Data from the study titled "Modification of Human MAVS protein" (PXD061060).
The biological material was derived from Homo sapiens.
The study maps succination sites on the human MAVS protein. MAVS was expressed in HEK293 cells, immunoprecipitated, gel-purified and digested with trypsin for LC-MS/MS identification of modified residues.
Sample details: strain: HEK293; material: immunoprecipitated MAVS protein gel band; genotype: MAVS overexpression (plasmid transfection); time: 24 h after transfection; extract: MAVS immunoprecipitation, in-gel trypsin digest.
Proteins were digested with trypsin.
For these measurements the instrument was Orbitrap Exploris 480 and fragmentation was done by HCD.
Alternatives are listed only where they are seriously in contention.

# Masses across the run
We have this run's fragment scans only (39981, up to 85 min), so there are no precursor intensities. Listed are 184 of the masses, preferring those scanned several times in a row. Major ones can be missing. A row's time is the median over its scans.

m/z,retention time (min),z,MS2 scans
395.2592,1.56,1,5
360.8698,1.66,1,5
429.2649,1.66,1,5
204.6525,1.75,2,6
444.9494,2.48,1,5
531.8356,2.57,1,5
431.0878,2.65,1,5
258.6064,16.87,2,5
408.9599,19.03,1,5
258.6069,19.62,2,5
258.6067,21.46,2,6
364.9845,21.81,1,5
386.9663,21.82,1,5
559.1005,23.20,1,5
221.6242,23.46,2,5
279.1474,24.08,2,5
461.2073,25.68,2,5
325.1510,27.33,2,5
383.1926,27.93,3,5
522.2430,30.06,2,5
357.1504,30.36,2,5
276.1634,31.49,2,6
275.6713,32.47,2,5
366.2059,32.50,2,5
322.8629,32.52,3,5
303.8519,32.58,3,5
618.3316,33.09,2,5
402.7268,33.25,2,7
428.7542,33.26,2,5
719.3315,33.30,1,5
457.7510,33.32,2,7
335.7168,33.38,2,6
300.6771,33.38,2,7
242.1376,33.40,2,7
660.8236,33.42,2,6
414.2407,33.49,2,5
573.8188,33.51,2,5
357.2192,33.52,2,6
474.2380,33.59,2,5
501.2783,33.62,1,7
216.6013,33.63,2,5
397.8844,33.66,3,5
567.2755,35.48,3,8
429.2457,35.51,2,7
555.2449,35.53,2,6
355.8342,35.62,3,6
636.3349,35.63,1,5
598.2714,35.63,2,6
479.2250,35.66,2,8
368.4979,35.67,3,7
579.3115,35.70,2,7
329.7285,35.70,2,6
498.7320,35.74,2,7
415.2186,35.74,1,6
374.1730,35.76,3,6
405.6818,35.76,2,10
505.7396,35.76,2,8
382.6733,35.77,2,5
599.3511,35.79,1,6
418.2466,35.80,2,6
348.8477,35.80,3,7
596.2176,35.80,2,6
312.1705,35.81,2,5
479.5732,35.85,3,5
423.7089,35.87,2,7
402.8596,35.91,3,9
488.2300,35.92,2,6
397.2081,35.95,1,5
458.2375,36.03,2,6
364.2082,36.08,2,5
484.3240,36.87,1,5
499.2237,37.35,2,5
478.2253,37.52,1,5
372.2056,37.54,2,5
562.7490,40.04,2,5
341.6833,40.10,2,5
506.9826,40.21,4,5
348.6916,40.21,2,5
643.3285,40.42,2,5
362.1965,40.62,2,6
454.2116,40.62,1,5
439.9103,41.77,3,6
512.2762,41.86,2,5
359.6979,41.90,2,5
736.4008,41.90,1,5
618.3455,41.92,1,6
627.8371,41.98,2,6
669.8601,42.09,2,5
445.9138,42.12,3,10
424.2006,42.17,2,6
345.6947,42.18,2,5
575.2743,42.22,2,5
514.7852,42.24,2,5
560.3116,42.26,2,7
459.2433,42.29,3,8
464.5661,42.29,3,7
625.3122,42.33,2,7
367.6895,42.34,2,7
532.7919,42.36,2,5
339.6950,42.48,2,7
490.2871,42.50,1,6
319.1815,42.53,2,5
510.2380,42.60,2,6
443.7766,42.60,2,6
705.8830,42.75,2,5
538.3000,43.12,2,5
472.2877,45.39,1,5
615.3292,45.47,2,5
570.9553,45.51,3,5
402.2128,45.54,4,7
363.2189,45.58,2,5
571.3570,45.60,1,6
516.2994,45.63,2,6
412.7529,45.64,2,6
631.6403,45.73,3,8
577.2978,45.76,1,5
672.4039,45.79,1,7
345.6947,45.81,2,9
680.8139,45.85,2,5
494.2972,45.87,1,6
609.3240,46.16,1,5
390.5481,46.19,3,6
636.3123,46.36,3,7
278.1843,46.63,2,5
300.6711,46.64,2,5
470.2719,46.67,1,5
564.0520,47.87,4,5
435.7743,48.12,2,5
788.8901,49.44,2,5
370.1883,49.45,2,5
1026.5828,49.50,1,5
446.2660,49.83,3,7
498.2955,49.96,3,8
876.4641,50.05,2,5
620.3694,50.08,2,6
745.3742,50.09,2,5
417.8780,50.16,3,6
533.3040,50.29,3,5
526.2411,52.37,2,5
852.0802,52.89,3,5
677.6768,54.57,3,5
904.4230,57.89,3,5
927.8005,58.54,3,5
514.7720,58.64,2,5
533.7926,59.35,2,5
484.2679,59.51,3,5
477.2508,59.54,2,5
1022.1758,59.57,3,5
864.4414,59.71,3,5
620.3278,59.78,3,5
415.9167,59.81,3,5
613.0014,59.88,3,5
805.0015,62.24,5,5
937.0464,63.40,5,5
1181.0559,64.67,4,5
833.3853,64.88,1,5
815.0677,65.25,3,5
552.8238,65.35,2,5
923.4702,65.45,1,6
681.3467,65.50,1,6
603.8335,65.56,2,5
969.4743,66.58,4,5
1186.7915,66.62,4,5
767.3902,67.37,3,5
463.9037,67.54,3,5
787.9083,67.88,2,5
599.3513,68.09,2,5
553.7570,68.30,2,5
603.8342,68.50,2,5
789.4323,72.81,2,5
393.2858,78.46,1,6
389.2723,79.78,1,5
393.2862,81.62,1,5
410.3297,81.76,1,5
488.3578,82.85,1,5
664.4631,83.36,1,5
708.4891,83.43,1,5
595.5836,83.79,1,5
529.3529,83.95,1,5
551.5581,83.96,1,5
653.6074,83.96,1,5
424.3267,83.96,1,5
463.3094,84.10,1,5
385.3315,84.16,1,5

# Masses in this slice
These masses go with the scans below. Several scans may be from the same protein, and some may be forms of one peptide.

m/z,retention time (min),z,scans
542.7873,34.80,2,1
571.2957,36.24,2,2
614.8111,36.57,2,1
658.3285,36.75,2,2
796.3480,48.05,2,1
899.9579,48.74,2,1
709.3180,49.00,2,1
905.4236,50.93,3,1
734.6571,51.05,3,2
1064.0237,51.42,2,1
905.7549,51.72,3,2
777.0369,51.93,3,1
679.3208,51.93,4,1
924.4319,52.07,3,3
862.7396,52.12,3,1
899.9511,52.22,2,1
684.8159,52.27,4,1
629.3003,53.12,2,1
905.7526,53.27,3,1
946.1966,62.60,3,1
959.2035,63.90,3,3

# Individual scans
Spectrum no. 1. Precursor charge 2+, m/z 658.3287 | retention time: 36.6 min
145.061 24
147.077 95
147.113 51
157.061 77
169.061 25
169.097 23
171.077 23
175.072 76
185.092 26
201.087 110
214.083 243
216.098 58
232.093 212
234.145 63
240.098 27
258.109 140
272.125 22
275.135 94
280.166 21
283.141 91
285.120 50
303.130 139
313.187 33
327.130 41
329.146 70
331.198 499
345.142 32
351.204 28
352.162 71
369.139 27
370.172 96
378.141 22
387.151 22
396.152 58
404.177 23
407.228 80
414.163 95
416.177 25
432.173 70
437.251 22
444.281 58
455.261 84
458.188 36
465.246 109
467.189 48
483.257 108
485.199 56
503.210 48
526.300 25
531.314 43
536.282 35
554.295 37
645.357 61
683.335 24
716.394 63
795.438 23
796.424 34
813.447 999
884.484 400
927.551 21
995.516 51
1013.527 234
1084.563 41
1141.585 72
Hits:
1. SSGAEAPANSLPSK 99%
Fragment matches: 147.113 -> y1+; 234.145 -> y2+; 331.198 -> y3+; 444.281 -> y4+; 531.314 -> y5+; 645.357 -> y6+; 716.394 -> y7+; 813.447 -> y8+; 407.228 -> y8++; 884.484 -> y9+; 1013.527 -> y10+; 1084.563 -> y11+; 1141.585 -> y12+; 175.072 -> b2+; 232.093 -> b3+; 303.130 -> b4+; 432.173 -> b5+; 503.210 -> b6+; 313.187 -> y3-H2O+; 795.438 -> y8-H2O+; 796.424 -> y8-NH3+; 995.516 -> y10-H2O+; 157.061 -> b2-H2O+; 214.083 -> b3-H2O+; 285.120 -> b4-H2O+; 414.163 -> b5-H2O+; 485.199 -> b6-H2O+; 147.077 -> a2+; 275.135 -> a4+; 404.177 -> a5+; 145.061 -> SG internal; 169.097 -> AP internal; 185.092 -> PS internal; 201.087 -> AE internal; 216.098 -> SGA internal; 240.098 -> GAE-H2O internal; 258.109 -> GAE internal; 272.125 -> AEA internal; 283.141 -> PAN internal; 329.146 -> GAEA internal; 345.142 -> SGAE internal; 370.172 -> PANS internal; 483.257 -> PANSL internal

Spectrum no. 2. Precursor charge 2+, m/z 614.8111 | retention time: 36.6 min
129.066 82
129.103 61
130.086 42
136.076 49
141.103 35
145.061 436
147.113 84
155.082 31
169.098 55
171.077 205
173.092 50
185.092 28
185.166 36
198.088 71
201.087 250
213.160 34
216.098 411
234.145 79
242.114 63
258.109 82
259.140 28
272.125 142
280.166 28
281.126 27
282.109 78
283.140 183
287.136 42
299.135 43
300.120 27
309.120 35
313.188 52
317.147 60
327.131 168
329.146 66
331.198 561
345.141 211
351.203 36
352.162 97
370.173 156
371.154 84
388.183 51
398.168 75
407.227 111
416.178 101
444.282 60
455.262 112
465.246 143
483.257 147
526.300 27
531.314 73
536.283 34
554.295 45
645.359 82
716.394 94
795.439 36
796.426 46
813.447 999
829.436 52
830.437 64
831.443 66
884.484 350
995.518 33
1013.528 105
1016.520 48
Against scan 1, the neutral mass is about 87.04 Da lighter. Recurring here: scan 1's y4+, y5+, y6+, y7+, y8+, y8++, y9+ and y10+. Moved by the same mass: that scan's b3+ to 145.061 (b2+ here), b4+ to 216.098 (b3+ here), b5+ to 345.141 (b4+ here), b6+ to 416.178 (b5+ here).
Hits:
1. SGAEAPANSLPSK 99%
Fragment matches: 147.113 -> y1+; 234.145 -> y2+; 331.198 -> y3+; 444.282 -> y4+; 531.314 -> y5+; 645.359 -> y6+; 716.394 -> y7+; 813.447 -> y8+; 407.227 -> y8++; 884.484 -> y9+; 1013.528 -> y10+; 145.061 -> b2+; 216.098 -> b3+; 345.141 -> b4+; 416.178 -> b5+; 129.103 -> y1-H2O+; 130.086 -> y1-NH3+; 313.188 -> y3-H2O+; 795.439 -> y8-H2O+; 796.426 -> y8-NH3+; 995.518 -> y10-H2O+; 198.088 -> b3-H2O+; 327.131 -> b4-H2O+; 398.168 -> b5-H2O+; 317.147 -> a4+; 388.183 -> a5+; 129.066 -> GA internal; 141.103 -> AP-CO internal; 169.098 -> AP internal; 173.092 -> AE-CO internal; 185.092 -> PS internal; 201.087 -> AE internal; 258.109 -> GAE internal; 272.125 -> AEA internal; 283.140 -> PAN internal; 329.146 -> GAEA internal; 370.173 -> PANS internal; 483.257 -> PANSL internal

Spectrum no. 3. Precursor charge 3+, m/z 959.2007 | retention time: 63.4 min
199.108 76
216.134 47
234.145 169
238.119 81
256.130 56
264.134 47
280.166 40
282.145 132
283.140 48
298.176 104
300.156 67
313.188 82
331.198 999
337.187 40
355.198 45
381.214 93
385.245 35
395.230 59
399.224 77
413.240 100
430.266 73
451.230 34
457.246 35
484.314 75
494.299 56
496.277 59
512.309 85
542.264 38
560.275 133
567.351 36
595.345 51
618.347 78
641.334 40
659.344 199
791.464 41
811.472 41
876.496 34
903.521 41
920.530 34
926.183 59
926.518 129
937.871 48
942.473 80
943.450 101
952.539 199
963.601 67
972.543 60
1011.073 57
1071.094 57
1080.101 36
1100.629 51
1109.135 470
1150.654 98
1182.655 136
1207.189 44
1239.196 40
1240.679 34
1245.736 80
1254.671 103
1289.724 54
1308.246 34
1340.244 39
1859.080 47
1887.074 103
Hits:
1. VPTTLMPVNTVALK(+57.02)VPANPASVSTVPSK 20%
2. VPTTLM(+57.02)PVNTVALKVPANPASVSTVPSK 15%
Fragment matches, taking the likeliest candidate: 234.145 -> y2+; 331.198 -> y3+; 430.266 -> y4+; 618.347 -> y6+; 972.543 -> y10+; 1254.671 -> y13+; 1182.655 -> y23++; 1239.196 -> y24++; 1289.724 -> y25++; 1340.244 -> y26++; 926.183 -> y27+++; 298.176 -> b3+; 399.224 -> b4+; 512.309 -> b5+; 811.472 -> b15++; 952.539 -> b18++; 1080.101 -> b21++; 216.134 -> y2-H2O+; 313.188 -> y3-H2O+; 413.240 -> y4-NH3+; 280.166 -> b3-H2O+; 381.214 -> b4-H2O+; 494.299 -> b5-H2O+; 1071.094 -> b21-H2O++; 484.314 -> a5+; 199.108 -> PT internal; 238.119 -> PAS-H2O internal; 256.130 -> PAS internal; 282.145 -> PTT-H2O internal; 283.140 -> PAN internal; 300.156 -> PTT internal; 355.198 -> PASV internal; 385.245 -> TVAL internal; 451.230 -> PANPA internal; 641.334 -> PTTLMP internal; 926.518 -> y27+++ isotope

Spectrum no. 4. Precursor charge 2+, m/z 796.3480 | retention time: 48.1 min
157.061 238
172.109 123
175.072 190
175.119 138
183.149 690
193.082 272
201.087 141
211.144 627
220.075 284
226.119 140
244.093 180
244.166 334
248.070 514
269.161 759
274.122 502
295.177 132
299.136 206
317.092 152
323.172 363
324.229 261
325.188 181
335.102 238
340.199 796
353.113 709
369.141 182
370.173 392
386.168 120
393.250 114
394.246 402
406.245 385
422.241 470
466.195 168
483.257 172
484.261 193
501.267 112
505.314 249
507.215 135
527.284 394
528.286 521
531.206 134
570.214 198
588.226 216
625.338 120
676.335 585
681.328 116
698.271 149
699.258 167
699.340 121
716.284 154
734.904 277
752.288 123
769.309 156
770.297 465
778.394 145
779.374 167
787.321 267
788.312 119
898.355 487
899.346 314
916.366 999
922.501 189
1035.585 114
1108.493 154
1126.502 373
Hits:
1. QGAESDQAEPIIC(+57.02)SS 99%
Fragment matches: 193.082 -> y2+; 353.113 -> y3+; 466.195 -> y4+; 676.335 -> y6+; 386.168 -> b4+; 588.226 -> b6+; 716.284 -> b7+; 787.321 -> b8+; 916.366 -> b9+; 1126.502 -> b11+; 175.072 -> y2-H2O+; 335.102 -> y3-H2O+; 369.141 -> b4-NH3+; 570.214 -> b6-H2O+; 698.271 -> b7-H2O+; 699.258 -> b7-NH3+; 769.309 -> b8-H2O+; 770.297 -> b8-NH3+; 898.355 -> b9-H2O+; 899.346 -> b9-NH3+; 1108.493 -> b11-H2O+; 324.229 -> PII internal; 484.261 -> PIIC(+57.02) internal

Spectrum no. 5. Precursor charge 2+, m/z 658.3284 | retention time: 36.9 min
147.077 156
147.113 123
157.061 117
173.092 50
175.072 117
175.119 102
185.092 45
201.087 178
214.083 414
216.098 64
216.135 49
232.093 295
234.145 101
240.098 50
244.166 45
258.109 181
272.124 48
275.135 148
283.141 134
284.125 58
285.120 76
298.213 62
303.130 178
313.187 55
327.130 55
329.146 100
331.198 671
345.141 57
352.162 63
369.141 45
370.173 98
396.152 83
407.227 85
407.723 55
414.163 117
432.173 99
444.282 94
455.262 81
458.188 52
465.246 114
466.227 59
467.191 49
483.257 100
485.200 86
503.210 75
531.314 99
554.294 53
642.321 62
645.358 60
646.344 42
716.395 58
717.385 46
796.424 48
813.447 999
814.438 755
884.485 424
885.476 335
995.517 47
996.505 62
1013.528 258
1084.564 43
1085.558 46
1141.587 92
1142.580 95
Same precursor as scan 1 and at about the same time. Shared peaks include that scan's y6+, y7+, y8+, y8++, y9+, y10+, y11+ and y12+.
Hits:
1. SSGAEAPANSLPSK 99%
Fragment matches: 147.113 -> y1+; 234.145 -> y2+; 331.198 -> y3+; 444.282 -> y4+; 531.314 -> y5+; 645.358 -> y6+; 716.395 -> y7+; 813.447 -> y8+; 407.227 -> y8++; 884.485 -> y9+; 1013.528 -> y10+; 1084.564 -> y11+; 1141.587 -> y12+; 175.072 -> b2+; 232.093 -> b3+; 303.130 -> b4+; 432.173 -> b5+; 503.210 -> b6+; 216.135 -> y2-H2O+; 313.187 -> y3-H2O+; 796.424 -> y8-NH3+; 995.517 -> y10-H2O+; 996.505 -> y10-NH3+; 157.061 -> b2-H2O+; 214.083 -> b3-H2O+; 285.120 -> b4-H2O+; 414.163 -> b5-H2O+; 485.200 -> b6-H2O+; 147.077 -> a2+; 275.135 -> a4+; 173.092 -> AE-CO internal; 185.092 -> PS internal; 201.087 -> AE internal; 216.098 -> SGA internal; 240.098 -> GAE-H2O internal; 258.109 -> GAE internal; 272.124 -> AEA internal; 283.141 -> PAN internal; 329.146 -> GAEA internal; 345.141 -> SGAE internal; 370.173 -> PANS internal; 483.257 -> PANSL internal

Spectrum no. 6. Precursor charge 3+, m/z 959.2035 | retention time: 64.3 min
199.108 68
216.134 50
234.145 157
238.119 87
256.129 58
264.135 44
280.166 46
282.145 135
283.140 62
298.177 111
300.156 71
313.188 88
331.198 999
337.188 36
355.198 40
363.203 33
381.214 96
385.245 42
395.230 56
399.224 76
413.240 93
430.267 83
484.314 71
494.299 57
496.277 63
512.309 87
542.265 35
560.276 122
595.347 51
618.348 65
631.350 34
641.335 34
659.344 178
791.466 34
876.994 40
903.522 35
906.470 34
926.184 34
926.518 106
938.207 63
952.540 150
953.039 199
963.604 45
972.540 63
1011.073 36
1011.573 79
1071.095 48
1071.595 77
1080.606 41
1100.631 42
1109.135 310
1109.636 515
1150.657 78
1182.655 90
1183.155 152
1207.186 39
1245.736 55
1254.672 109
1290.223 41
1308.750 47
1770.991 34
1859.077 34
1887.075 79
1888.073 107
Hits:
1. VPTTLMPVNTVALK(+57.02)VPANPASVSTVPSK 20%
2. VPTTLM(+57.02)PVNTVALKVPANPASVSTVPSK 15%
Fragment matches, taking the likeliest candidate: 234.145 -> y2+; 331.198 -> y3+; 430.267 -> y4+; 618.348 -> y6+; 972.540 -> y10+; 1254.672 -> y13+; 1182.655 -> y23++; 926.184 -> y27+++; 298.177 -> b3+; 399.224 -> b4+; 512.309 -> b5+; 952.540 -> b18++; 216.134 -> y2-H2O+; 313.188 -> y3-H2O+; 413.240 -> y4-NH3+; 953.039 -> y19-H2O++; 280.166 -> b3-H2O+; 381.214 -> b4-H2O+; 494.299 -> b5-H2O+; 1071.095 -> b21-H2O++; 1071.595 -> b21-NH3++; 484.314 -> a5+; 199.108 -> PT internal; 238.119 -> PAS-H2O internal; 256.129 -> PAS internal; 282.145 -> PTT-H2O internal; 283.140 -> PAN internal; 300.156 -> PTT internal; 355.198 -> PASV internal; 385.245 -> TVAL internal; 641.335 -> PTTLMP internal; 926.518 -> y27+++ isotope; 1183.155 -> y23++ isotope

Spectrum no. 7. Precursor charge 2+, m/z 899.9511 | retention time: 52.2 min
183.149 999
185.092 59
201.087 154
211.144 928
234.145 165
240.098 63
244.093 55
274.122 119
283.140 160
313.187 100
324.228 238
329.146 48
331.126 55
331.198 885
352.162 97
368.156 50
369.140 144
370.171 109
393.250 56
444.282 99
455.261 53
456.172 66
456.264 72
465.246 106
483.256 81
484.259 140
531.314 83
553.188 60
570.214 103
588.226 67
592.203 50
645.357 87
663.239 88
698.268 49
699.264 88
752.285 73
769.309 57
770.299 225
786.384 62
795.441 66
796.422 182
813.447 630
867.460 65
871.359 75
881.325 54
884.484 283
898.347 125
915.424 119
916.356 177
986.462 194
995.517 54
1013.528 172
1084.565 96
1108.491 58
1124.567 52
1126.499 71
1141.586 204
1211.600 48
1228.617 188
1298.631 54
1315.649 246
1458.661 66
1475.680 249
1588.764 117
Relative to scan 1, this peptide measures about 483.24 Da heavier. Shared peaks include that scan's y4+, y5+, y6+, y8+, y9+, y10+, y11+ and y12+. Shifted by that mass: scan 1's b4+ to 786.384 (b8+ here), b5+ to 915.424 (b9+ here), b6+ to 986.462 (b10+ here).
Hits:
1. PIIC(+57.02)SSGAEAPANSLPSK 99%
Fragment matches: 234.145 -> y2+; 331.198 -> y3+; 444.282 -> y4+; 531.314 -> y5+; 645.357 -> y6+; 813.447 -> y8+; 884.484 -> y9+; 1013.528 -> y10+; 1084.565 -> y11+; 1141.586 -> y12+; 1228.617 -> y13+; 1315.649 -> y14+; 1475.680 -> y15+; 1588.764 -> y16+; 211.144 -> b2+; 324.228 -> b3+; 484.259 -> b4+; 786.384 -> b8+; 915.424 -> b9+; 986.462 -> b10+; 313.187 -> y3-H2O+; 795.441 -> y8-H2O+; 796.422 -> y8-NH3+; 867.460 -> y9-NH3+; 995.517 -> y10-H2O+; 1124.567 -> y12-NH3+; 1211.600 -> y13-NH3+; 1298.631 -> y14-NH3+; 1458.661 -> y15-NH3+; 183.149 -> a2+; 456.264 -> a4+; 185.092 -> PS internal; 201.087 -> AE internal; 274.122 -> IC(+57.02) internal; 283.140 -> PAN internal; 329.146 -> GAEA internal; 370.171 -> PANS internal; 483.256 -> PANSL internal

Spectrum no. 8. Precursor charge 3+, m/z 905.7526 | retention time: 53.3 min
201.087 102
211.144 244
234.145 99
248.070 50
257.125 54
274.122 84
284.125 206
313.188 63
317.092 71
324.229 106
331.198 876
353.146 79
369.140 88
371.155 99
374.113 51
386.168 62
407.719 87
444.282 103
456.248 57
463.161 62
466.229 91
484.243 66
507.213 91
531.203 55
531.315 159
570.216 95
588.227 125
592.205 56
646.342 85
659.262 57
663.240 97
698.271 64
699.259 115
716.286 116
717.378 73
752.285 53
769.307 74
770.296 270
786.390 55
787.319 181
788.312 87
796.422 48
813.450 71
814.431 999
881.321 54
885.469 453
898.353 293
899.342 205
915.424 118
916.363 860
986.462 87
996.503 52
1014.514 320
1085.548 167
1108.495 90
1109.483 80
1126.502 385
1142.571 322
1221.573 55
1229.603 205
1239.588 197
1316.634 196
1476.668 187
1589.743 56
Relative to scan 7, this peptide measures about 916.35 Da heavier. The peaks in common include that scan's y2+, y3+, y4+ and y5+.
Hits:
1. QGAESDQAEPIIC(+57.02)SSGAEAPAN(+0.98)SLPSK 99%
Fragment matches: 234.145 -> y2+; 331.198 -> y3+; 444.282 -> y4+; 531.315 -> y5+; 646.342 -> y6+; 717.378 -> y7+; 814.431 -> y8+; 407.719 -> y8++; 885.469 -> y9+; 1014.514 -> y10+; 1085.548 -> y11+; 1142.571 -> y12+; 1229.603 -> y13+; 1316.634 -> y14+; 1476.668 -> y15+; 1589.743 -> y16+; 257.125 -> b3+; 386.168 -> b4+; 588.227 -> b6+; 716.286 -> b7+; 787.319 -> b8+; 916.363 -> b9+; 1126.502 -> b11+; 1239.588 -> b12+; 313.188 -> y3-H2O+; 796.422 -> y8-H2O+; 996.503 -> y10-H2O+; 369.140 -> b4-NH3+; 570.216 -> b6-H2O+; 698.271 -> b7-H2O+; 699.259 -> b7-NH3+; 769.307 -> b8-H2O+; 770.296 -> b8-NH3+; 898.353 -> b9-H2O+; 899.342 -> b9-NH3+; 1108.495 -> b11-H2O+; 1109.483 -> b11-NH3+; 1221.573 -> b12-H2O+; 201.087 -> AE internal; 211.144 -> PI internal; 248.070 -> C(+57.02)S internal; 274.122 -> IC(+57.02) internal; 284.125 -> PAN(+0.98) internal; 324.229 -> PII internal; 371.155 -> PAN(+0.98)S internal; 484.243 -> PAN(+0.98)SL internal

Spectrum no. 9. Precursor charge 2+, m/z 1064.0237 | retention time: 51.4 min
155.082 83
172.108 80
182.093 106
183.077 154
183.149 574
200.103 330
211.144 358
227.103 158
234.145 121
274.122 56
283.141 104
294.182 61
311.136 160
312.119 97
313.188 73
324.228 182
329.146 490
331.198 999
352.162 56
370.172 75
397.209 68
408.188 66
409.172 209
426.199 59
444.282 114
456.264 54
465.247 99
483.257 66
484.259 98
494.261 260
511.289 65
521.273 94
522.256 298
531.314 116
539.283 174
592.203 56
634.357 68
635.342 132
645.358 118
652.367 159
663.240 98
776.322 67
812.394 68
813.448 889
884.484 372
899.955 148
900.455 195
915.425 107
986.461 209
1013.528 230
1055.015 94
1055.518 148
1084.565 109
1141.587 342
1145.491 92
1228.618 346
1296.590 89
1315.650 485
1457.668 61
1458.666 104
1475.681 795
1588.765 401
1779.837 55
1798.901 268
Against scan 7, the neutral mass is about 328.15 Da heavier. Shared peaks include scan 7's y9+, y10+, y11+, y12+, y13+, y14+, y15+ and y16+. Shifted by that mass: scan 7's b2+ to 539.283 (b5+ here), b3+ to 652.367 (b6+ here), b4+ to 812.394 (b7+ here).
Hits:
1. QAEPIIC(+57.02)SSGAEAPANSLPSK 99%
Fragment matches: 234.145 -> y2+; 331.198 -> y3+; 444.282 -> y4+; 531.314 -> y5+; 645.358 -> y6+; 813.448 -> y8+; 884.484 -> y9+; 1013.528 -> y10+; 1084.565 -> y11+; 1141.587 -> y12+; 1228.618 -> y13+; 1315.650 -> y14+; 1475.681 -> y15+; 1588.765 -> y16+; 1798.901 -> y18+; 899.955 -> y18++; 200.103 -> b2+; 329.146 -> b3+; 426.199 -> b4+; 539.283 -> b5+; 652.367 -> b6+; 812.394 -> b7+; 986.461 -> b9+; 313.188 -> y3-H2O+; 1457.668 -> y15-H2O+; 1458.666 -> y15-NH3+; 182.093 -> b2-H2O+; 183.077 -> b2-NH3+; 311.136 -> b3-H2O+; 312.119 -> b3-NH3+; 408.188 -> b4-H2O+; 409.172 -> b4-NH3+; 521.273 -> b5-H2O+; 522.256 -> b5-NH3+; 634.357 -> b6-H2O+; 635.342 -> b6-NH3+; 1296.590 -> b13-H2O+; 1779.837 -> b18-NH3+; 172.108 -> a2+; 511.289 -> a5+; 1055.015 -> p-H2O++; 1055.518 -> p-NH3++; 183.149 -> PI-CO internal; 211.144 -> PI internal; 227.103 -> EP internal; 274.122 -> IC(+57.02) internal; 283.141 -> PAN internal; 324.228 -> PII internal; 370.172 -> PANS internal; 483.257 -> PANSL internal; 484.259 -> PIIC(+57.02) internal; 900.455 -> y18++ isotope

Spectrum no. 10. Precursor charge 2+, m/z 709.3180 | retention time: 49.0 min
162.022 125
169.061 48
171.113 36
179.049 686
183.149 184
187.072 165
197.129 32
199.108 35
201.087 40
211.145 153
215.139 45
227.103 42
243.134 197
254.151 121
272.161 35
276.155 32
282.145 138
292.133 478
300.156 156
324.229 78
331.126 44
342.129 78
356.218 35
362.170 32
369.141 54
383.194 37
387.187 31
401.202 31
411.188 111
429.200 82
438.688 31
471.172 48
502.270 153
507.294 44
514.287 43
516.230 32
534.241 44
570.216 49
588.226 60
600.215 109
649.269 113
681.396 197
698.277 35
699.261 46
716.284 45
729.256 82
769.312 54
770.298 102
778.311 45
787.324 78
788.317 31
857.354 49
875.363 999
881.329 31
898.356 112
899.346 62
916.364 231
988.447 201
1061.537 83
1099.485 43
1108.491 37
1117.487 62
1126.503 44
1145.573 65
Relative to scan 4, this peptide measures about 174.06 Da lighter. The peaks in common include that scan's b6+, b7+, b8+, b9+ and b11+. Moved by the same mass: scan 4's y3+ to 179.049 (y1+ here), y4+ to 292.133 (y2+ here), y6+ to 502.270 (y4+ here).
Hits:
1. QGAESDQAEPIIC(+57.02) 99%
Fragment matches: 179.049 -> y1+; 292.133 -> y2+; 502.270 -> y4+; 588.226 -> b6+; 716.284 -> b7+; 787.324 -> b8+; 916.364 -> b9+; 1126.503 -> b11+; 169.061 -> b2-NH3+; 369.141 -> b4-NH3+; 570.216 -> b6-H2O+; 698.277 -> b7-H2O+; 699.261 -> b7-NH3+; 769.312 -> b8-H2O+; 770.298 -> b8-NH3+; 898.356 -> b9-H2O+; 899.346 -> b9-NH3+; 1108.491 -> b11-H2O+; 324.229 -> PII internal; 331.126 -> SDQ internal

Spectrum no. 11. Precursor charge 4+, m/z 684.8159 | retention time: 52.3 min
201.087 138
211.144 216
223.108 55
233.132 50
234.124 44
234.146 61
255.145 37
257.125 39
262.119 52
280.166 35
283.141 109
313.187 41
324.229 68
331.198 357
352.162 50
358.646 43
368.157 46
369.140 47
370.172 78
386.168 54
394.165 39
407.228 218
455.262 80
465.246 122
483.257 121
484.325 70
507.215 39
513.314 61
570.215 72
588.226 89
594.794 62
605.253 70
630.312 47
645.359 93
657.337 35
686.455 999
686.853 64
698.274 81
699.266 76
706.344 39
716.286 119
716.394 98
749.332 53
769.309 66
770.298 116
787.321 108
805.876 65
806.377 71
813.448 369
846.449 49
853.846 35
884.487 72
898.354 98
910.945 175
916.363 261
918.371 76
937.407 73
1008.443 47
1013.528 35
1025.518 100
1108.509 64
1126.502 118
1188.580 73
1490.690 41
Against scan 8, the neutral mass is about 21.00 Da heavier. Recurring here: that scan's b4+, b6+, b7+, b8+, b9+, b11+, y2+ and y3+.
Hits:
1. QGAESDQAEPIIC(+57.02)SSGAEAPANSLPSK + a sodium ion in place of a proton (+21.982 Da) (site open) 90%
Fragment matches: 234.146 -> y2+; 331.198 -> y3+; 645.359 -> y6+; 716.394 -> y7+; 813.448 -> y8+; 407.228 -> y8++; 884.487 -> y9+; 749.332 -> y15++; 805.876 -> y16++; 910.945 -> y18++; 257.125 -> b3+; 386.168 -> b4+; 588.226 -> b6+; 716.286 -> b7+; 787.321 -> b8+; 916.363 -> b9+; 1126.502 -> b11+; 313.187 -> y3-H2O+; 368.157 -> b4-H2O+; 369.140 -> b4-NH3+; 570.215 -> b6-H2O+; 698.274 -> b7-H2O+; 699.266 -> b7-NH3+; 769.309 -> b8-H2O+; 770.298 -> b8-NH3+; 898.354 -> b9-H2O+; 201.087 -> AE internal; 211.144 -> PI internal; 283.141 -> PAN internal; 324.229 -> PII internal; 370.172 -> PANS internal; 483.257 -> PANSL internal; 806.377 -> y16++ isotope

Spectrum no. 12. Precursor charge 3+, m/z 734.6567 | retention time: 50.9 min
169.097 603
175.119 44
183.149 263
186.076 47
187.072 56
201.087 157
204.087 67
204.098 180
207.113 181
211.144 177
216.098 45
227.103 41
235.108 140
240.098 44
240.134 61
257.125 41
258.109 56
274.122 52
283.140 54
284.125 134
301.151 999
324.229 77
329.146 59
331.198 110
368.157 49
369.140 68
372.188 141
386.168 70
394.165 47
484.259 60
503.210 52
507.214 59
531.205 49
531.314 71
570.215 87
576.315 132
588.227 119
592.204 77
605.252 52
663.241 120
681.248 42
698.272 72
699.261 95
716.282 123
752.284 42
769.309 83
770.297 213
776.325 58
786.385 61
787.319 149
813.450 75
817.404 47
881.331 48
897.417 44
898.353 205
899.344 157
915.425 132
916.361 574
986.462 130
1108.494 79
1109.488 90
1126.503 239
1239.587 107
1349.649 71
Against scan 4, the neutral mass is about 610.27 Da heavier. The peaks in common include that scan's b4+, b6+, b7+, b8+, b9+ and b11+.
Hits:
1. QGAESDQAEPIIC(+57.02)SSGAEAPAN 99%
Fragment matches: 204.098 -> y2+; 301.151 -> y3+; 372.188 -> y4+; 257.125 -> b3+; 386.168 -> b4+; 588.227 -> b6+; 716.282 -> b7+; 787.319 -> b8+; 916.361 -> b9+; 1126.503 -> b11+; 1239.587 -> b12+; 187.072 -> y2-NH3+; 283.140 -> y3-H2O+; 284.125 -> y3-NH3+; 240.098 -> b3-NH3+; 368.157 -> b4-H2O+; 369.140 -> b4-NH3+; 570.215 -> b6-H2O+; 698.272 -> b7-H2O+; 699.261 -> b7-NH3+; 769.309 -> b8-H2O+; 770.297 -> b8-NH3+; 898.353 -> b9-H2O+; 899.344 -> b9-NH3+; 1108.494 -> b11-H2O+; 169.097 -> AP internal; 183.149 -> PI-CO internal; 201.087 -> AE internal; 211.144 -> PI internal; 216.098 -> SGA internal; 227.103 -> EP internal; 240.134 -> APA internal; 258.109 -> GAE internal; 274.122 -> IC(+57.02) internal; 324.229 -> PII internal; 329.146 -> QAE internal; 484.259 -> PIIC(+57.02) internal; 1109.488 -> b11-H2O+ isotope

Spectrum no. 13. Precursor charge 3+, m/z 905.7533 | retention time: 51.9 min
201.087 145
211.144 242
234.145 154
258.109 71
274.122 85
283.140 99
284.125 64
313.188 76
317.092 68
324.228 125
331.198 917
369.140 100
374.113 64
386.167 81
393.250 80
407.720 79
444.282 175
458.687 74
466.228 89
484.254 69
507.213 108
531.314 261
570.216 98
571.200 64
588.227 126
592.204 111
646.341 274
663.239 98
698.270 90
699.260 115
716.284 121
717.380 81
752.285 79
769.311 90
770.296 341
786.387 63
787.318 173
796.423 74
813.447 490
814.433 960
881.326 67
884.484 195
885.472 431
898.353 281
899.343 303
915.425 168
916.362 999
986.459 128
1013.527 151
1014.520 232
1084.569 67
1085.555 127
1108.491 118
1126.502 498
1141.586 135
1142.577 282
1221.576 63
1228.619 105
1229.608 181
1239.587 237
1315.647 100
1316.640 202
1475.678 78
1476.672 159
The same precursor as scan 8. Shared peaks include that scan's y8++, y9+, y10+, y11+, y12+, y13+, y14+ and y15+.
Hits:
1. QGAESDQAEPIIC(+57.02)SSGAEAPAN(+0.98)SLPSK 99%
Fragment matches: 234.145 -> y2+; 331.198 -> y3+; 444.282 -> y4+; 531.314 -> y5+; 646.341 -> y6+; 717.380 -> y7+; 814.433 -> y8+; 407.720 -> y8++; 885.472 -> y9+; 1014.520 -> y10+; 1085.555 -> y11+; 1142.577 -> y12+; 1229.608 -> y13+; 1316.640 -> y14+; 1476.672 -> y15+; 386.167 -> b4+; 588.227 -> b6+; 716.284 -> b7+; 787.318 -> b8+; 916.362 -> b9+; 1126.502 -> b11+; 1239.587 -> b12+; 313.188 -> y3-H2O+; 796.423 -> y8-H2O+; 369.140 -> b4-NH3+; 570.216 -> b6-H2O+; 571.200 -> b6-NH3+; 698.270 -> b7-H2O+; 699.260 -> b7-NH3+; 769.311 -> b8-H2O+; 770.296 -> b8-NH3+; 898.353 -> b9-H2O+; 899.343 -> b9-NH3+; 1108.491 -> b11-H2O+; 1221.576 -> b12-H2O+; 201.087 -> AE internal; 211.144 -> PI internal; 258.109 -> GAE internal; 274.122 -> IC(+57.02) internal; 284.125 -> PAN(+0.98) internal; 324.228 -> PII internal

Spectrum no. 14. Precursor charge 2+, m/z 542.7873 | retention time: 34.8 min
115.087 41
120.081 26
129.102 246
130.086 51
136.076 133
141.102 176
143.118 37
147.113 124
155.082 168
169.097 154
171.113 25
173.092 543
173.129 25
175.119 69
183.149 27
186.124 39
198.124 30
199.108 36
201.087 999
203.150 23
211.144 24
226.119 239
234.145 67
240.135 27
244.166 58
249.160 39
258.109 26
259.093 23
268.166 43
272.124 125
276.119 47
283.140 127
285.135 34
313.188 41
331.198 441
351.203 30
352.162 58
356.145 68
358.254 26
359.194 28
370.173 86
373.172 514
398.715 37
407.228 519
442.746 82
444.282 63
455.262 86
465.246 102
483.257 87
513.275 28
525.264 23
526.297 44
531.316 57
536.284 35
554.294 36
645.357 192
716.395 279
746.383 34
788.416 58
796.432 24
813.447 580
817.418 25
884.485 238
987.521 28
Compared with scan 2, this peptide measures about 144.05 Da lighter. Shared peaks include scan 2's y3+, y4+, y5+, y6+, y7+, y8+, y8++ and y9+. Shifted by that mass: scan 2's b4+ to 201.087 (b2+ here), b5+ to 272.124 (b3+ here).
Hits:
1. AEAPANSLPSK 99%
Fragment matches: 147.113 -> y1+; 234.145 -> y2+; 331.198 -> y3+; 444.282 -> y4+; 531.316 -> y5+; 645.357 -> y6+; 716.395 -> y7+; 813.447 -> y8+; 407.228 -> y8++; 884.485 -> y9+; 442.746 -> y9++; 201.087 -> b2+; 272.124 -> b3+; 129.102 -> y1-H2O+; 130.086 -> y1-NH3+; 313.188 -> y3-H2O+; 398.715 -> y8-NH3++; 173.092 -> a2+; 141.102 -> AP-CO internal; 169.097 -> AP internal; 183.149 -> LP-CO internal; 211.144 -> LP internal; 240.135 -> APA internal; 283.140 -> PAN internal; 370.173 -> PANS internal; 483.257 -> PANSL internal

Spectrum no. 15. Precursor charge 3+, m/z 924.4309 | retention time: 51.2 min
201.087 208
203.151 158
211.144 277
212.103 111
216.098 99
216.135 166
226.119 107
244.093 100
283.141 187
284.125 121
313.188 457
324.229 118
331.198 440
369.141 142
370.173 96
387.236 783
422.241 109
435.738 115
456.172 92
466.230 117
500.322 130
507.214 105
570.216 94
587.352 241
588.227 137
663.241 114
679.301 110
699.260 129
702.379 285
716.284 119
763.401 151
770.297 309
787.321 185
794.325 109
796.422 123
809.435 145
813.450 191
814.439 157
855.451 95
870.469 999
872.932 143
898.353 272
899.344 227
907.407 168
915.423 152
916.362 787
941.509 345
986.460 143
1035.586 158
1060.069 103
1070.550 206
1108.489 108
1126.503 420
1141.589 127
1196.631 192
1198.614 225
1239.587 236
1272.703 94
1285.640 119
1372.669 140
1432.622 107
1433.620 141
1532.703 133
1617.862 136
Hits: no peptide assigned

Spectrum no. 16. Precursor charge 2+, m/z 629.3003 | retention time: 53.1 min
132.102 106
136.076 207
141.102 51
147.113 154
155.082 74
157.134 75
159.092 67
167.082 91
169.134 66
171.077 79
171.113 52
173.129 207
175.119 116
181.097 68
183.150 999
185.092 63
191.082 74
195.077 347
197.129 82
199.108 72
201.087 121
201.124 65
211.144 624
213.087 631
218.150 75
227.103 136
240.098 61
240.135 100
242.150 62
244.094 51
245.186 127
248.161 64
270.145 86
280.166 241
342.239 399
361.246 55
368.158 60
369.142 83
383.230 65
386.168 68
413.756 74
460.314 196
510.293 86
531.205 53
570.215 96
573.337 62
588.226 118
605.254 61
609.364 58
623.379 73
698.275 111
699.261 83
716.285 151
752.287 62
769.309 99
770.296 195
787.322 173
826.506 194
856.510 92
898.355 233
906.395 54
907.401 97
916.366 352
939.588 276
Against scan 10, this peptide measures about 160.04 Da lighter. Recurring here: scan 10's b6+, b7+, b8+ and b9+. Moved by the same mass: scan 10's y2+ to 132.102 (y1+ here), y4+ to 342.239 (y3+ here).
Hits:
1. QGAESDQAEPII 99%
Fragment matches: 132.102 -> y1+; 245.186 -> y2+; 342.239 -> y3+; 386.168 -> b4+; 588.226 -> b6+; 716.285 -> b7+; 787.322 -> b8+; 916.366 -> b9+; 240.098 -> b3-NH3+; 368.158 -> b4-H2O+; 369.142 -> b4-NH3+; 570.215 -> b6-H2O+; 698.275 -> b7-H2O+; 699.261 -> b7-NH3+; 769.309 -> b8-H2O+; 770.296 -> b8-NH3+; 898.355 -> b9-H2O+

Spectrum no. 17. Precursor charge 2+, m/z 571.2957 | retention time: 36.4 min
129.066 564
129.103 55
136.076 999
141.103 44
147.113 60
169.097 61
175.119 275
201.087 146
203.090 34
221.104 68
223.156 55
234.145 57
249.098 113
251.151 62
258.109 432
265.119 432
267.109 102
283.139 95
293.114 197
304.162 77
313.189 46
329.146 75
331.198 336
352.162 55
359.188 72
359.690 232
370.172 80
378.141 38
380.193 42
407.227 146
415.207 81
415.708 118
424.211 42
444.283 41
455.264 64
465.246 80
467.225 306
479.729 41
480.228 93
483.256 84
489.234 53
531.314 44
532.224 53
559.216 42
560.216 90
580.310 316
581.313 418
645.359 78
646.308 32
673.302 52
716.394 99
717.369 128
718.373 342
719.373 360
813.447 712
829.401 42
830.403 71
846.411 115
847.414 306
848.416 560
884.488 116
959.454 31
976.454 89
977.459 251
Relative to scan 14, this peptide measures about 57.02 Da heavier. The peaks in common include scan 14's y3+, y4+, y5+, y6+, y7+, y8+, y8++ and y9+. Moved by the same mass: scan 14's b2+ to 258.109 (b3+ here), b3+ to 329.146 (b4+ here).
Hits:
1. GAEAPANSLPSK 99%
Fragment matches: 147.113 -> y1+; 234.145 -> y2+; 331.198 -> y3+; 444.283 -> y4+; 531.314 -> y5+; 645.359 -> y6+; 716.394 -> y7+; 813.447 -> y8+; 407.227 -> y8++; 884.488 -> y9+; 129.066 -> b2+; 258.109 -> b3+; 329.146 -> b4+; 129.103 -> y1-H2O+; 313.189 -> y3-H2O+; 283.139 -> PAN internal; 370.172 -> PANS internal; 483.256 -> PANSL internal; 580.310 -> PANSLP internal

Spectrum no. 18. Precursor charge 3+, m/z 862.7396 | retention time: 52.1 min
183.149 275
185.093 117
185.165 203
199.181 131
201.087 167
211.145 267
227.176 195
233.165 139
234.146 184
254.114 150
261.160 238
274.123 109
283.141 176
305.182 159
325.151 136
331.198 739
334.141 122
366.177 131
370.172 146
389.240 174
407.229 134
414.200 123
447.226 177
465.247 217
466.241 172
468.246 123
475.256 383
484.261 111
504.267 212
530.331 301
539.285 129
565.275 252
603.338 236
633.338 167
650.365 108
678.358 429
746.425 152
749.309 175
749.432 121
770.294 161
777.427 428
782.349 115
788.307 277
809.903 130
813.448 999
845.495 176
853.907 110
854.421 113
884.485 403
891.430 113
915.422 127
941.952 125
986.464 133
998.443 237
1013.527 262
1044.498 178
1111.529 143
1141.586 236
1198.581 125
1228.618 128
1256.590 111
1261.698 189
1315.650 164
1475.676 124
Compared with scan 9, this peptide measures about 459.16 Da heavier. Recurring here: scan 9's y3+, y8+, y9+, y10+, y12+, y13+, y14+ and y15+. Moved by the same mass: scan 9's b3+ to 788.307 (b8+ here), b5+ to 998.443 (b10+ here), b6+ to 1111.529 (b11+ here).
Hits:
1. GAESDQAEPIIC(+57.02)SSGAEAPANSLPSK 90%
Fragment matches: 234.146 -> y2+; 331.198 -> y3+; 813.448 -> y8+; 407.229 -> y8++; 884.485 -> y9+; 1013.527 -> y10+; 1141.586 -> y12+; 1228.618 -> y13+; 1315.650 -> y14+; 1475.676 -> y15+; 788.307 -> b8+; 998.443 -> b10+; 1111.529 -> b11+; 1256.590 -> y25-NH3++; 770.294 -> b8-H2O+; 283.141 -> PAN internal; 370.172 -> PANS internal; 484.261 -> PIIC(+57.02) internal

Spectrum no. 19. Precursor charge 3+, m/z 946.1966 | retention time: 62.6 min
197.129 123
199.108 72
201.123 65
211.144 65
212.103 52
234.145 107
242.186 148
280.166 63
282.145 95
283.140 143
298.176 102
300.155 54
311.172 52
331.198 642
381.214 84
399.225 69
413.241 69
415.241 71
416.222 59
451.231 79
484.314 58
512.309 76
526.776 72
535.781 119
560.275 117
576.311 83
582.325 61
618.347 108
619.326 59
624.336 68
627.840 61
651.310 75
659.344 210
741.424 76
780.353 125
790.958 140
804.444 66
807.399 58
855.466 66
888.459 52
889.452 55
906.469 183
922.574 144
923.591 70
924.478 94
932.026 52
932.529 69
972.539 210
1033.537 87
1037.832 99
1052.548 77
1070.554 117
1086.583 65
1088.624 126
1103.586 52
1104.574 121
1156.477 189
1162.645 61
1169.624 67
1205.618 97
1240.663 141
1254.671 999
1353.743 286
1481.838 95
Hits:
1. VPTTLM(+15.99)PVNTVALKVPANPASVSTVPSK selected as M+2 98%
Fragment matches: 234.145 -> y2+; 331.198 -> y3+; 618.347 -> y6+; 804.444 -> y8+; 972.539 -> y10+; 1086.583 -> y11+; 1254.671 -> y13+; 627.840 -> y13++; 1088.624 -> y22++; 197.129 -> b2+; 298.176 -> b3+; 399.225 -> b4+; 512.309 -> b5+; 659.344 -> b6+; 855.466 -> b8+; 1070.554 -> b10+; 1169.624 -> b11+; 1240.663 -> b12+; 1353.743 -> b13+; 1481.838 -> b14+; 741.424 -> b14++; 790.958 -> b15++; 932.026 -> b18++; 413.241 -> y4-NH3+; 619.326 -> y13-NH3++; 280.166 -> b3-H2O+; 381.214 -> b4-H2O+; 1052.548 -> b10-H2O+; 484.314 -> a5+; 199.108 -> PT internal; 201.123 -> TV internal; 212.103 -> NP internal; 242.186 -> LK internal; 282.145 -> PTT-H2O internal; 283.140 -> PAN internal; 300.155 -> PTT internal; 311.172 -> PVN internal; 451.231 -> PANPA internal; 560.275 -> PTTLM(+15.99) internal; 582.325 -> PVNTVA internal; 932.529 -> b18++ isotope

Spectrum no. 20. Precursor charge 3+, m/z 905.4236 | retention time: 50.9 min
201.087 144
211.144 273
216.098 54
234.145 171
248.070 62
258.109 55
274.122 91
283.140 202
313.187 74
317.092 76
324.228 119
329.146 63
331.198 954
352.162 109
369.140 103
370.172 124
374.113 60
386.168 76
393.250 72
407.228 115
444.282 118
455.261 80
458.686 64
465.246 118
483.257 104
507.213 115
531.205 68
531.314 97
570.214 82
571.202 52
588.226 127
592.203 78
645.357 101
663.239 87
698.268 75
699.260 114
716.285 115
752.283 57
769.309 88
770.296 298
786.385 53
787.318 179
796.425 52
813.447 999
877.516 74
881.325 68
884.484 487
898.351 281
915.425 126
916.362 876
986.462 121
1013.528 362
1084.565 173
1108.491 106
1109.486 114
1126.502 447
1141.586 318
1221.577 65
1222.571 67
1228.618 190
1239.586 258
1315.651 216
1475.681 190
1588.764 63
Relative to scan 8, this peptide measures about 0.99 Da lighter. Recurring here: that scan's b8+, b9+, b11+, b12+, y2+, y3+, y4+ and y5+. Moved by the same mass, divided by the ion's charge: that scan's y6+ to 645.357, y8+ to 813.447, y8++ to 407.228, y9+ to 884.484, y10+ to 1013.528.
Hits:
1. QGAESDQAEPIIC(+57.02)SSGAEAPANSLPSK 99%
Fragment matches: 234.145 -> y2+; 331.198 -> y3+; 444.282 -> y4+; 531.314 -> y5+; 645.357 -> y6+; 813.447 -> y8+; 407.228 -> y8++; 884.484 -> y9+; 1013.528 -> y10+; 1084.565 -> y11+; 1141.586 -> y12+; 1228.618 -> y13+; 1315.651 -> y14+; 1475.681 -> y15+; 1588.764 -> y16+; 386.168 -> b4+; 588.226 -> b6+; 716.285 -> b7+; 787.318 -> b8+; 916.362 -> b9+; 1126.502 -> b11+; 1239.586 -> b12+; 313.187 -> y3-H2O+; 796.425 -> y8-NH3+; 369.140 -> b4-NH3+; 570.214 -> b6-H2O+; 571.202 -> b6-NH3+; 698.268 -> b7-H2O+; 699.260 -> b7-NH3+; 769.309 -> b8-H2O+; 770.296 -> b8-NH3+; 898.351 -> b9-H2O+; 1108.491 -> b11-H2O+; 1221.577 -> b12-H2O+; 1222.571 -> b12-NH3+; 201.087 -> AE internal; 211.144 -> PI internal; 216.098 -> SGA internal; 248.070 -> C(+57.02)S internal; 258.109 -> GAE internal; 274.122 -> IC(+57.02) internal; 283.140 -> PAN internal; 324.228 -> PII internal; 329.146 -> QAE internal; 370.172 -> PANS internal; 483.257 -> PANSL internal; 1109.486 -> b11-H2O+ isotope

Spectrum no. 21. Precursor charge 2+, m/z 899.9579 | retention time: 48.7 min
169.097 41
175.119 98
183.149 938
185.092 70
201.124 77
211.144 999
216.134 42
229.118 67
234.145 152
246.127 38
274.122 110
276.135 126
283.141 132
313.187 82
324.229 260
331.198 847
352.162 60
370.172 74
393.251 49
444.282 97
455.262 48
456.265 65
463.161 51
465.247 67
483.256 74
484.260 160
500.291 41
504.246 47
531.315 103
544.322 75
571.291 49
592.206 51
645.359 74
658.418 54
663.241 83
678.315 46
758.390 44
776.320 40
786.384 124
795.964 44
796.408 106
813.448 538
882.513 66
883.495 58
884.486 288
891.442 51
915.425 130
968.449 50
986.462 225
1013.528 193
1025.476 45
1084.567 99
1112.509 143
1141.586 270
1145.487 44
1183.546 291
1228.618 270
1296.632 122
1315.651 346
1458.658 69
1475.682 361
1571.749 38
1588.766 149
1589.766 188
The same precursor as scan 7, but 3 min earlier. The peaks in common include scan 7's y9+, y10+, y11+, y12+, y13+, y14+, y15+ and y16+.
Hits:
1. PIIC(+57.02)SSGAEAPANSLPSK 99%
Fragment matches: 234.145 -> y2+; 331.198 -> y3+; 444.282 -> y4+; 531.315 -> y5+; 645.359 -> y6+; 813.448 -> y8+; 884.486 -> y9+; 1013.528 -> y10+; 1084.567 -> y11+; 1141.586 -> y12+; 1228.618 -> y13+; 1315.651 -> y14+; 1475.682 -> y15+; 1588.766 -> y16+; 211.144 -> b2+; 324.229 -> b3+; 484.260 -> b4+; 571.291 -> b5+; 786.384 -> b8+; 915.425 -> b9+; 986.462 -> b10+; 216.134 -> y2-H2O+; 313.187 -> y3-H2O+; 1458.658 -> y15-NH3+; 1571.749 -> y16-NH3+; 968.449 -> b10-H2O+; 183.149 -> a2+; 456.265 -> a4+; 758.390 -> a8+; 891.442 -> p-NH3++; 169.097 -> AP internal; 185.092 -> PS internal; 201.124 -> SL internal; 246.127 -> IC(+57.02)-CO internal; 274.122 -> IC(+57.02) internal; 283.141 -> PAN internal; 370.172 -> PANS internal; 483.256 -> PANSL internal; 1589.766 -> y16+ isotope

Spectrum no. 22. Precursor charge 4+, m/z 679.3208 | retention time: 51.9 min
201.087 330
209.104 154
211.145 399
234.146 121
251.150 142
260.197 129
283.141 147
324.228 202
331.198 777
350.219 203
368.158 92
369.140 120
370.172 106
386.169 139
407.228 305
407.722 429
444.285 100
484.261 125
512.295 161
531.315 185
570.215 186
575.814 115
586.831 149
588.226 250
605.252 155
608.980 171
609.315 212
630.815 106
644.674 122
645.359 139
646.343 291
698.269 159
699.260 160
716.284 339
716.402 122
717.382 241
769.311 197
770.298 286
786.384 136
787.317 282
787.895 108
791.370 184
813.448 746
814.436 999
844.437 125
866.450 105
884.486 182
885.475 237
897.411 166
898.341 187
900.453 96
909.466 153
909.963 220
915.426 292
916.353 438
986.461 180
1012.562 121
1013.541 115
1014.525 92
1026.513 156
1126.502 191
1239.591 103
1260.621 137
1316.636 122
The same neutral mass as scan 20, in a different charge state. Recurring here: scan 20's y3+, y4+, y5+, y6+, y8+, y8++, y9+ and y10+.
Hits:
1. QGAESDQAEPIIC(+57.02)SSGAEAPANSLPSK 99%
Fragment matches: 234.146 -> y2+; 331.198 -> y3+; 444.285 -> y4+; 531.315 -> y5+; 645.359 -> y6+; 716.402 -> y7+; 813.448 -> y8+; 407.228 -> y8++; 884.486 -> y9+; 1013.541 -> y10+; 386.169 -> b4+; 588.226 -> b6+; 716.284 -> b7+; 787.317 -> b8+; 1126.502 -> b11+; 1239.591 -> b12+; 786.384 -> y16-NH3++; 368.158 -> b4-H2O+; 369.140 -> b4-NH3+; 570.215 -> b6-H2O+; 698.269 -> b7-H2O+; 699.260 -> b7-NH3+; 769.311 -> b8-H2O+; 770.298 -> b8-NH3+; 201.087 -> AE internal; 211.145 -> PI internal; 283.141 -> PAN internal; 324.228 -> PII internal; 370.172 -> PANS internal; 484.261 -> PIIC(+57.02) internal

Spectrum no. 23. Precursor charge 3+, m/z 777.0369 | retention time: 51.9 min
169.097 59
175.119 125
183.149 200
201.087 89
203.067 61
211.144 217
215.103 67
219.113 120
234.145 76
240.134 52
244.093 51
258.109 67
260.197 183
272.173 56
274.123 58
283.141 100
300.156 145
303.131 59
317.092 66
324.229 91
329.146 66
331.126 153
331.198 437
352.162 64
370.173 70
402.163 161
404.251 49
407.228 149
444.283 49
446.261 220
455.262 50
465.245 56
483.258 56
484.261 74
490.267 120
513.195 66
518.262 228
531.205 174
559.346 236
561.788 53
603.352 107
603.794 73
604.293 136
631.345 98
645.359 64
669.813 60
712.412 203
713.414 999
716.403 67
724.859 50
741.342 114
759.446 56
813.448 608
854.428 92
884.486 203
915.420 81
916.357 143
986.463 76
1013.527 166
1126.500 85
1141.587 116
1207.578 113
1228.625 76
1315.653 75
Against scan 9, the neutral mass is about 202.06 Da heavier. Shared peaks include scan 9's y4+, y6+, y8+, y9+, y10+, y12+, y13+ and y14+. Moved by the same mass: scan 9's b2+ to 402.163 (b4+ here), b3+ to 531.205 (b5+ here), b5+ to 741.342 (b7+ here), b6+ to 854.428 (b8+ here).
Hits:
1. SDQAEPIIC(+57.02)SSGAEAPANSLPSK 99%
Fragment matches: 234.145 -> y2+; 331.198 -> y3+; 444.283 -> y4+; 645.359 -> y6+; 813.448 -> y8+; 407.228 -> y8++; 884.486 -> y9+; 1013.527 -> y10+; 1141.587 -> y12+; 1228.625 -> y13+; 1315.653 -> y14+; 203.067 -> b2+; 331.126 -> b3+; 402.163 -> b4+; 531.205 -> b5+; 741.342 -> b7+; 854.428 -> b8+; 513.195 -> b5-H2O+; 303.131 -> a3+; 240.134 -> APA internal; 258.109 -> GAE internal; 283.141 -> PAN internal; 324.229 -> PII internal; 329.146 -> QAE internal; 370.173 -> PANS internal; 483.258 -> PANSL internal; 484.261 -> PIIC(+57.02) internal

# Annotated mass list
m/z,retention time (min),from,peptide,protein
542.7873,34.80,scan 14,AEAPANSLPSK,MAVS
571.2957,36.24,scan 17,GAEAPANSLPSK,MAVS
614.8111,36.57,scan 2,SGAEAPANSLPSK,MAVS
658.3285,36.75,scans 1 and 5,SSGAEAPANSLPSK,MAVS
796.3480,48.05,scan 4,QGAESDQAEPIIC(+57.02)SS,MAVS
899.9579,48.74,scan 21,PIIC(+57.02)SSGAEAPANSLPSK,MAVS
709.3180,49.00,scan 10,QGAESDQAEPIIC(+57.02),MAVS
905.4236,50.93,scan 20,QGAESDQAEPIIC(+57.02)SSGAEAPANSLPSK,MAVS
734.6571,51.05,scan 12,QGAESDQAEPIIC(+57.02)SSGAEAPAN,MAVS
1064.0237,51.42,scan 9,QAEPIIC(+57.02)SSGAEAPANSLPSK,MAVS
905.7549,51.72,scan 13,QGAESDQAEPIIC(+57.02)SSGAEAPAN(+0.98)SLPSK,MAVS
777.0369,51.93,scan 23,SDQAEPIIC(+57.02)SSGAEAPANSLPSK,MAVS
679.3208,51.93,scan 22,QGAESDQAEPIIC(+57.02)SSGAEAPANSLPSK,MAVS
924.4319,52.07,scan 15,unlabelled,-
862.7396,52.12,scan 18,GAESDQAEPIIC(+57.02)SSGAEAPANSLPSK,MAVS
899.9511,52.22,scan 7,PIIC(+57.02)SSGAEAPANSLPSK,MAVS
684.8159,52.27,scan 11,"QGAESDQAEPIIC(+57.02)SSGAEAPANSLPSK and a sodium ion in place of a proton (+21.982 Da), position not fixed by the fragments",MAVS
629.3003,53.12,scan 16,QGAESDQAEPII,MAVS
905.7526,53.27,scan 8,QGAESDQAEPIIC(+57.02)SSGAEAPAN(+0.98)SLPSK,MAVS
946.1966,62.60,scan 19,VPTTLM(+15.99)PVNTVALKVPANPASVSTVPSK selected as M+2,MAVS
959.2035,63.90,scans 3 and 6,VPTTLMPVNTVALK(+57.02)VPANPASVSTVPSK (only a guess),"MAVS, if the peptide is right"

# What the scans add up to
- Scans 1, 2, 4, 5, 7, 8, 9, 10, 11, 12, 13, 14, 16, 17, 18, 19, 20, 21, 22 and 23: 14 peptides of Mitochondrial antiviral-signaling protein (MAVS, Q7Z434). These scans cover residues 271-325 of its 540 residues. Scans 3 and 6 may belong here too.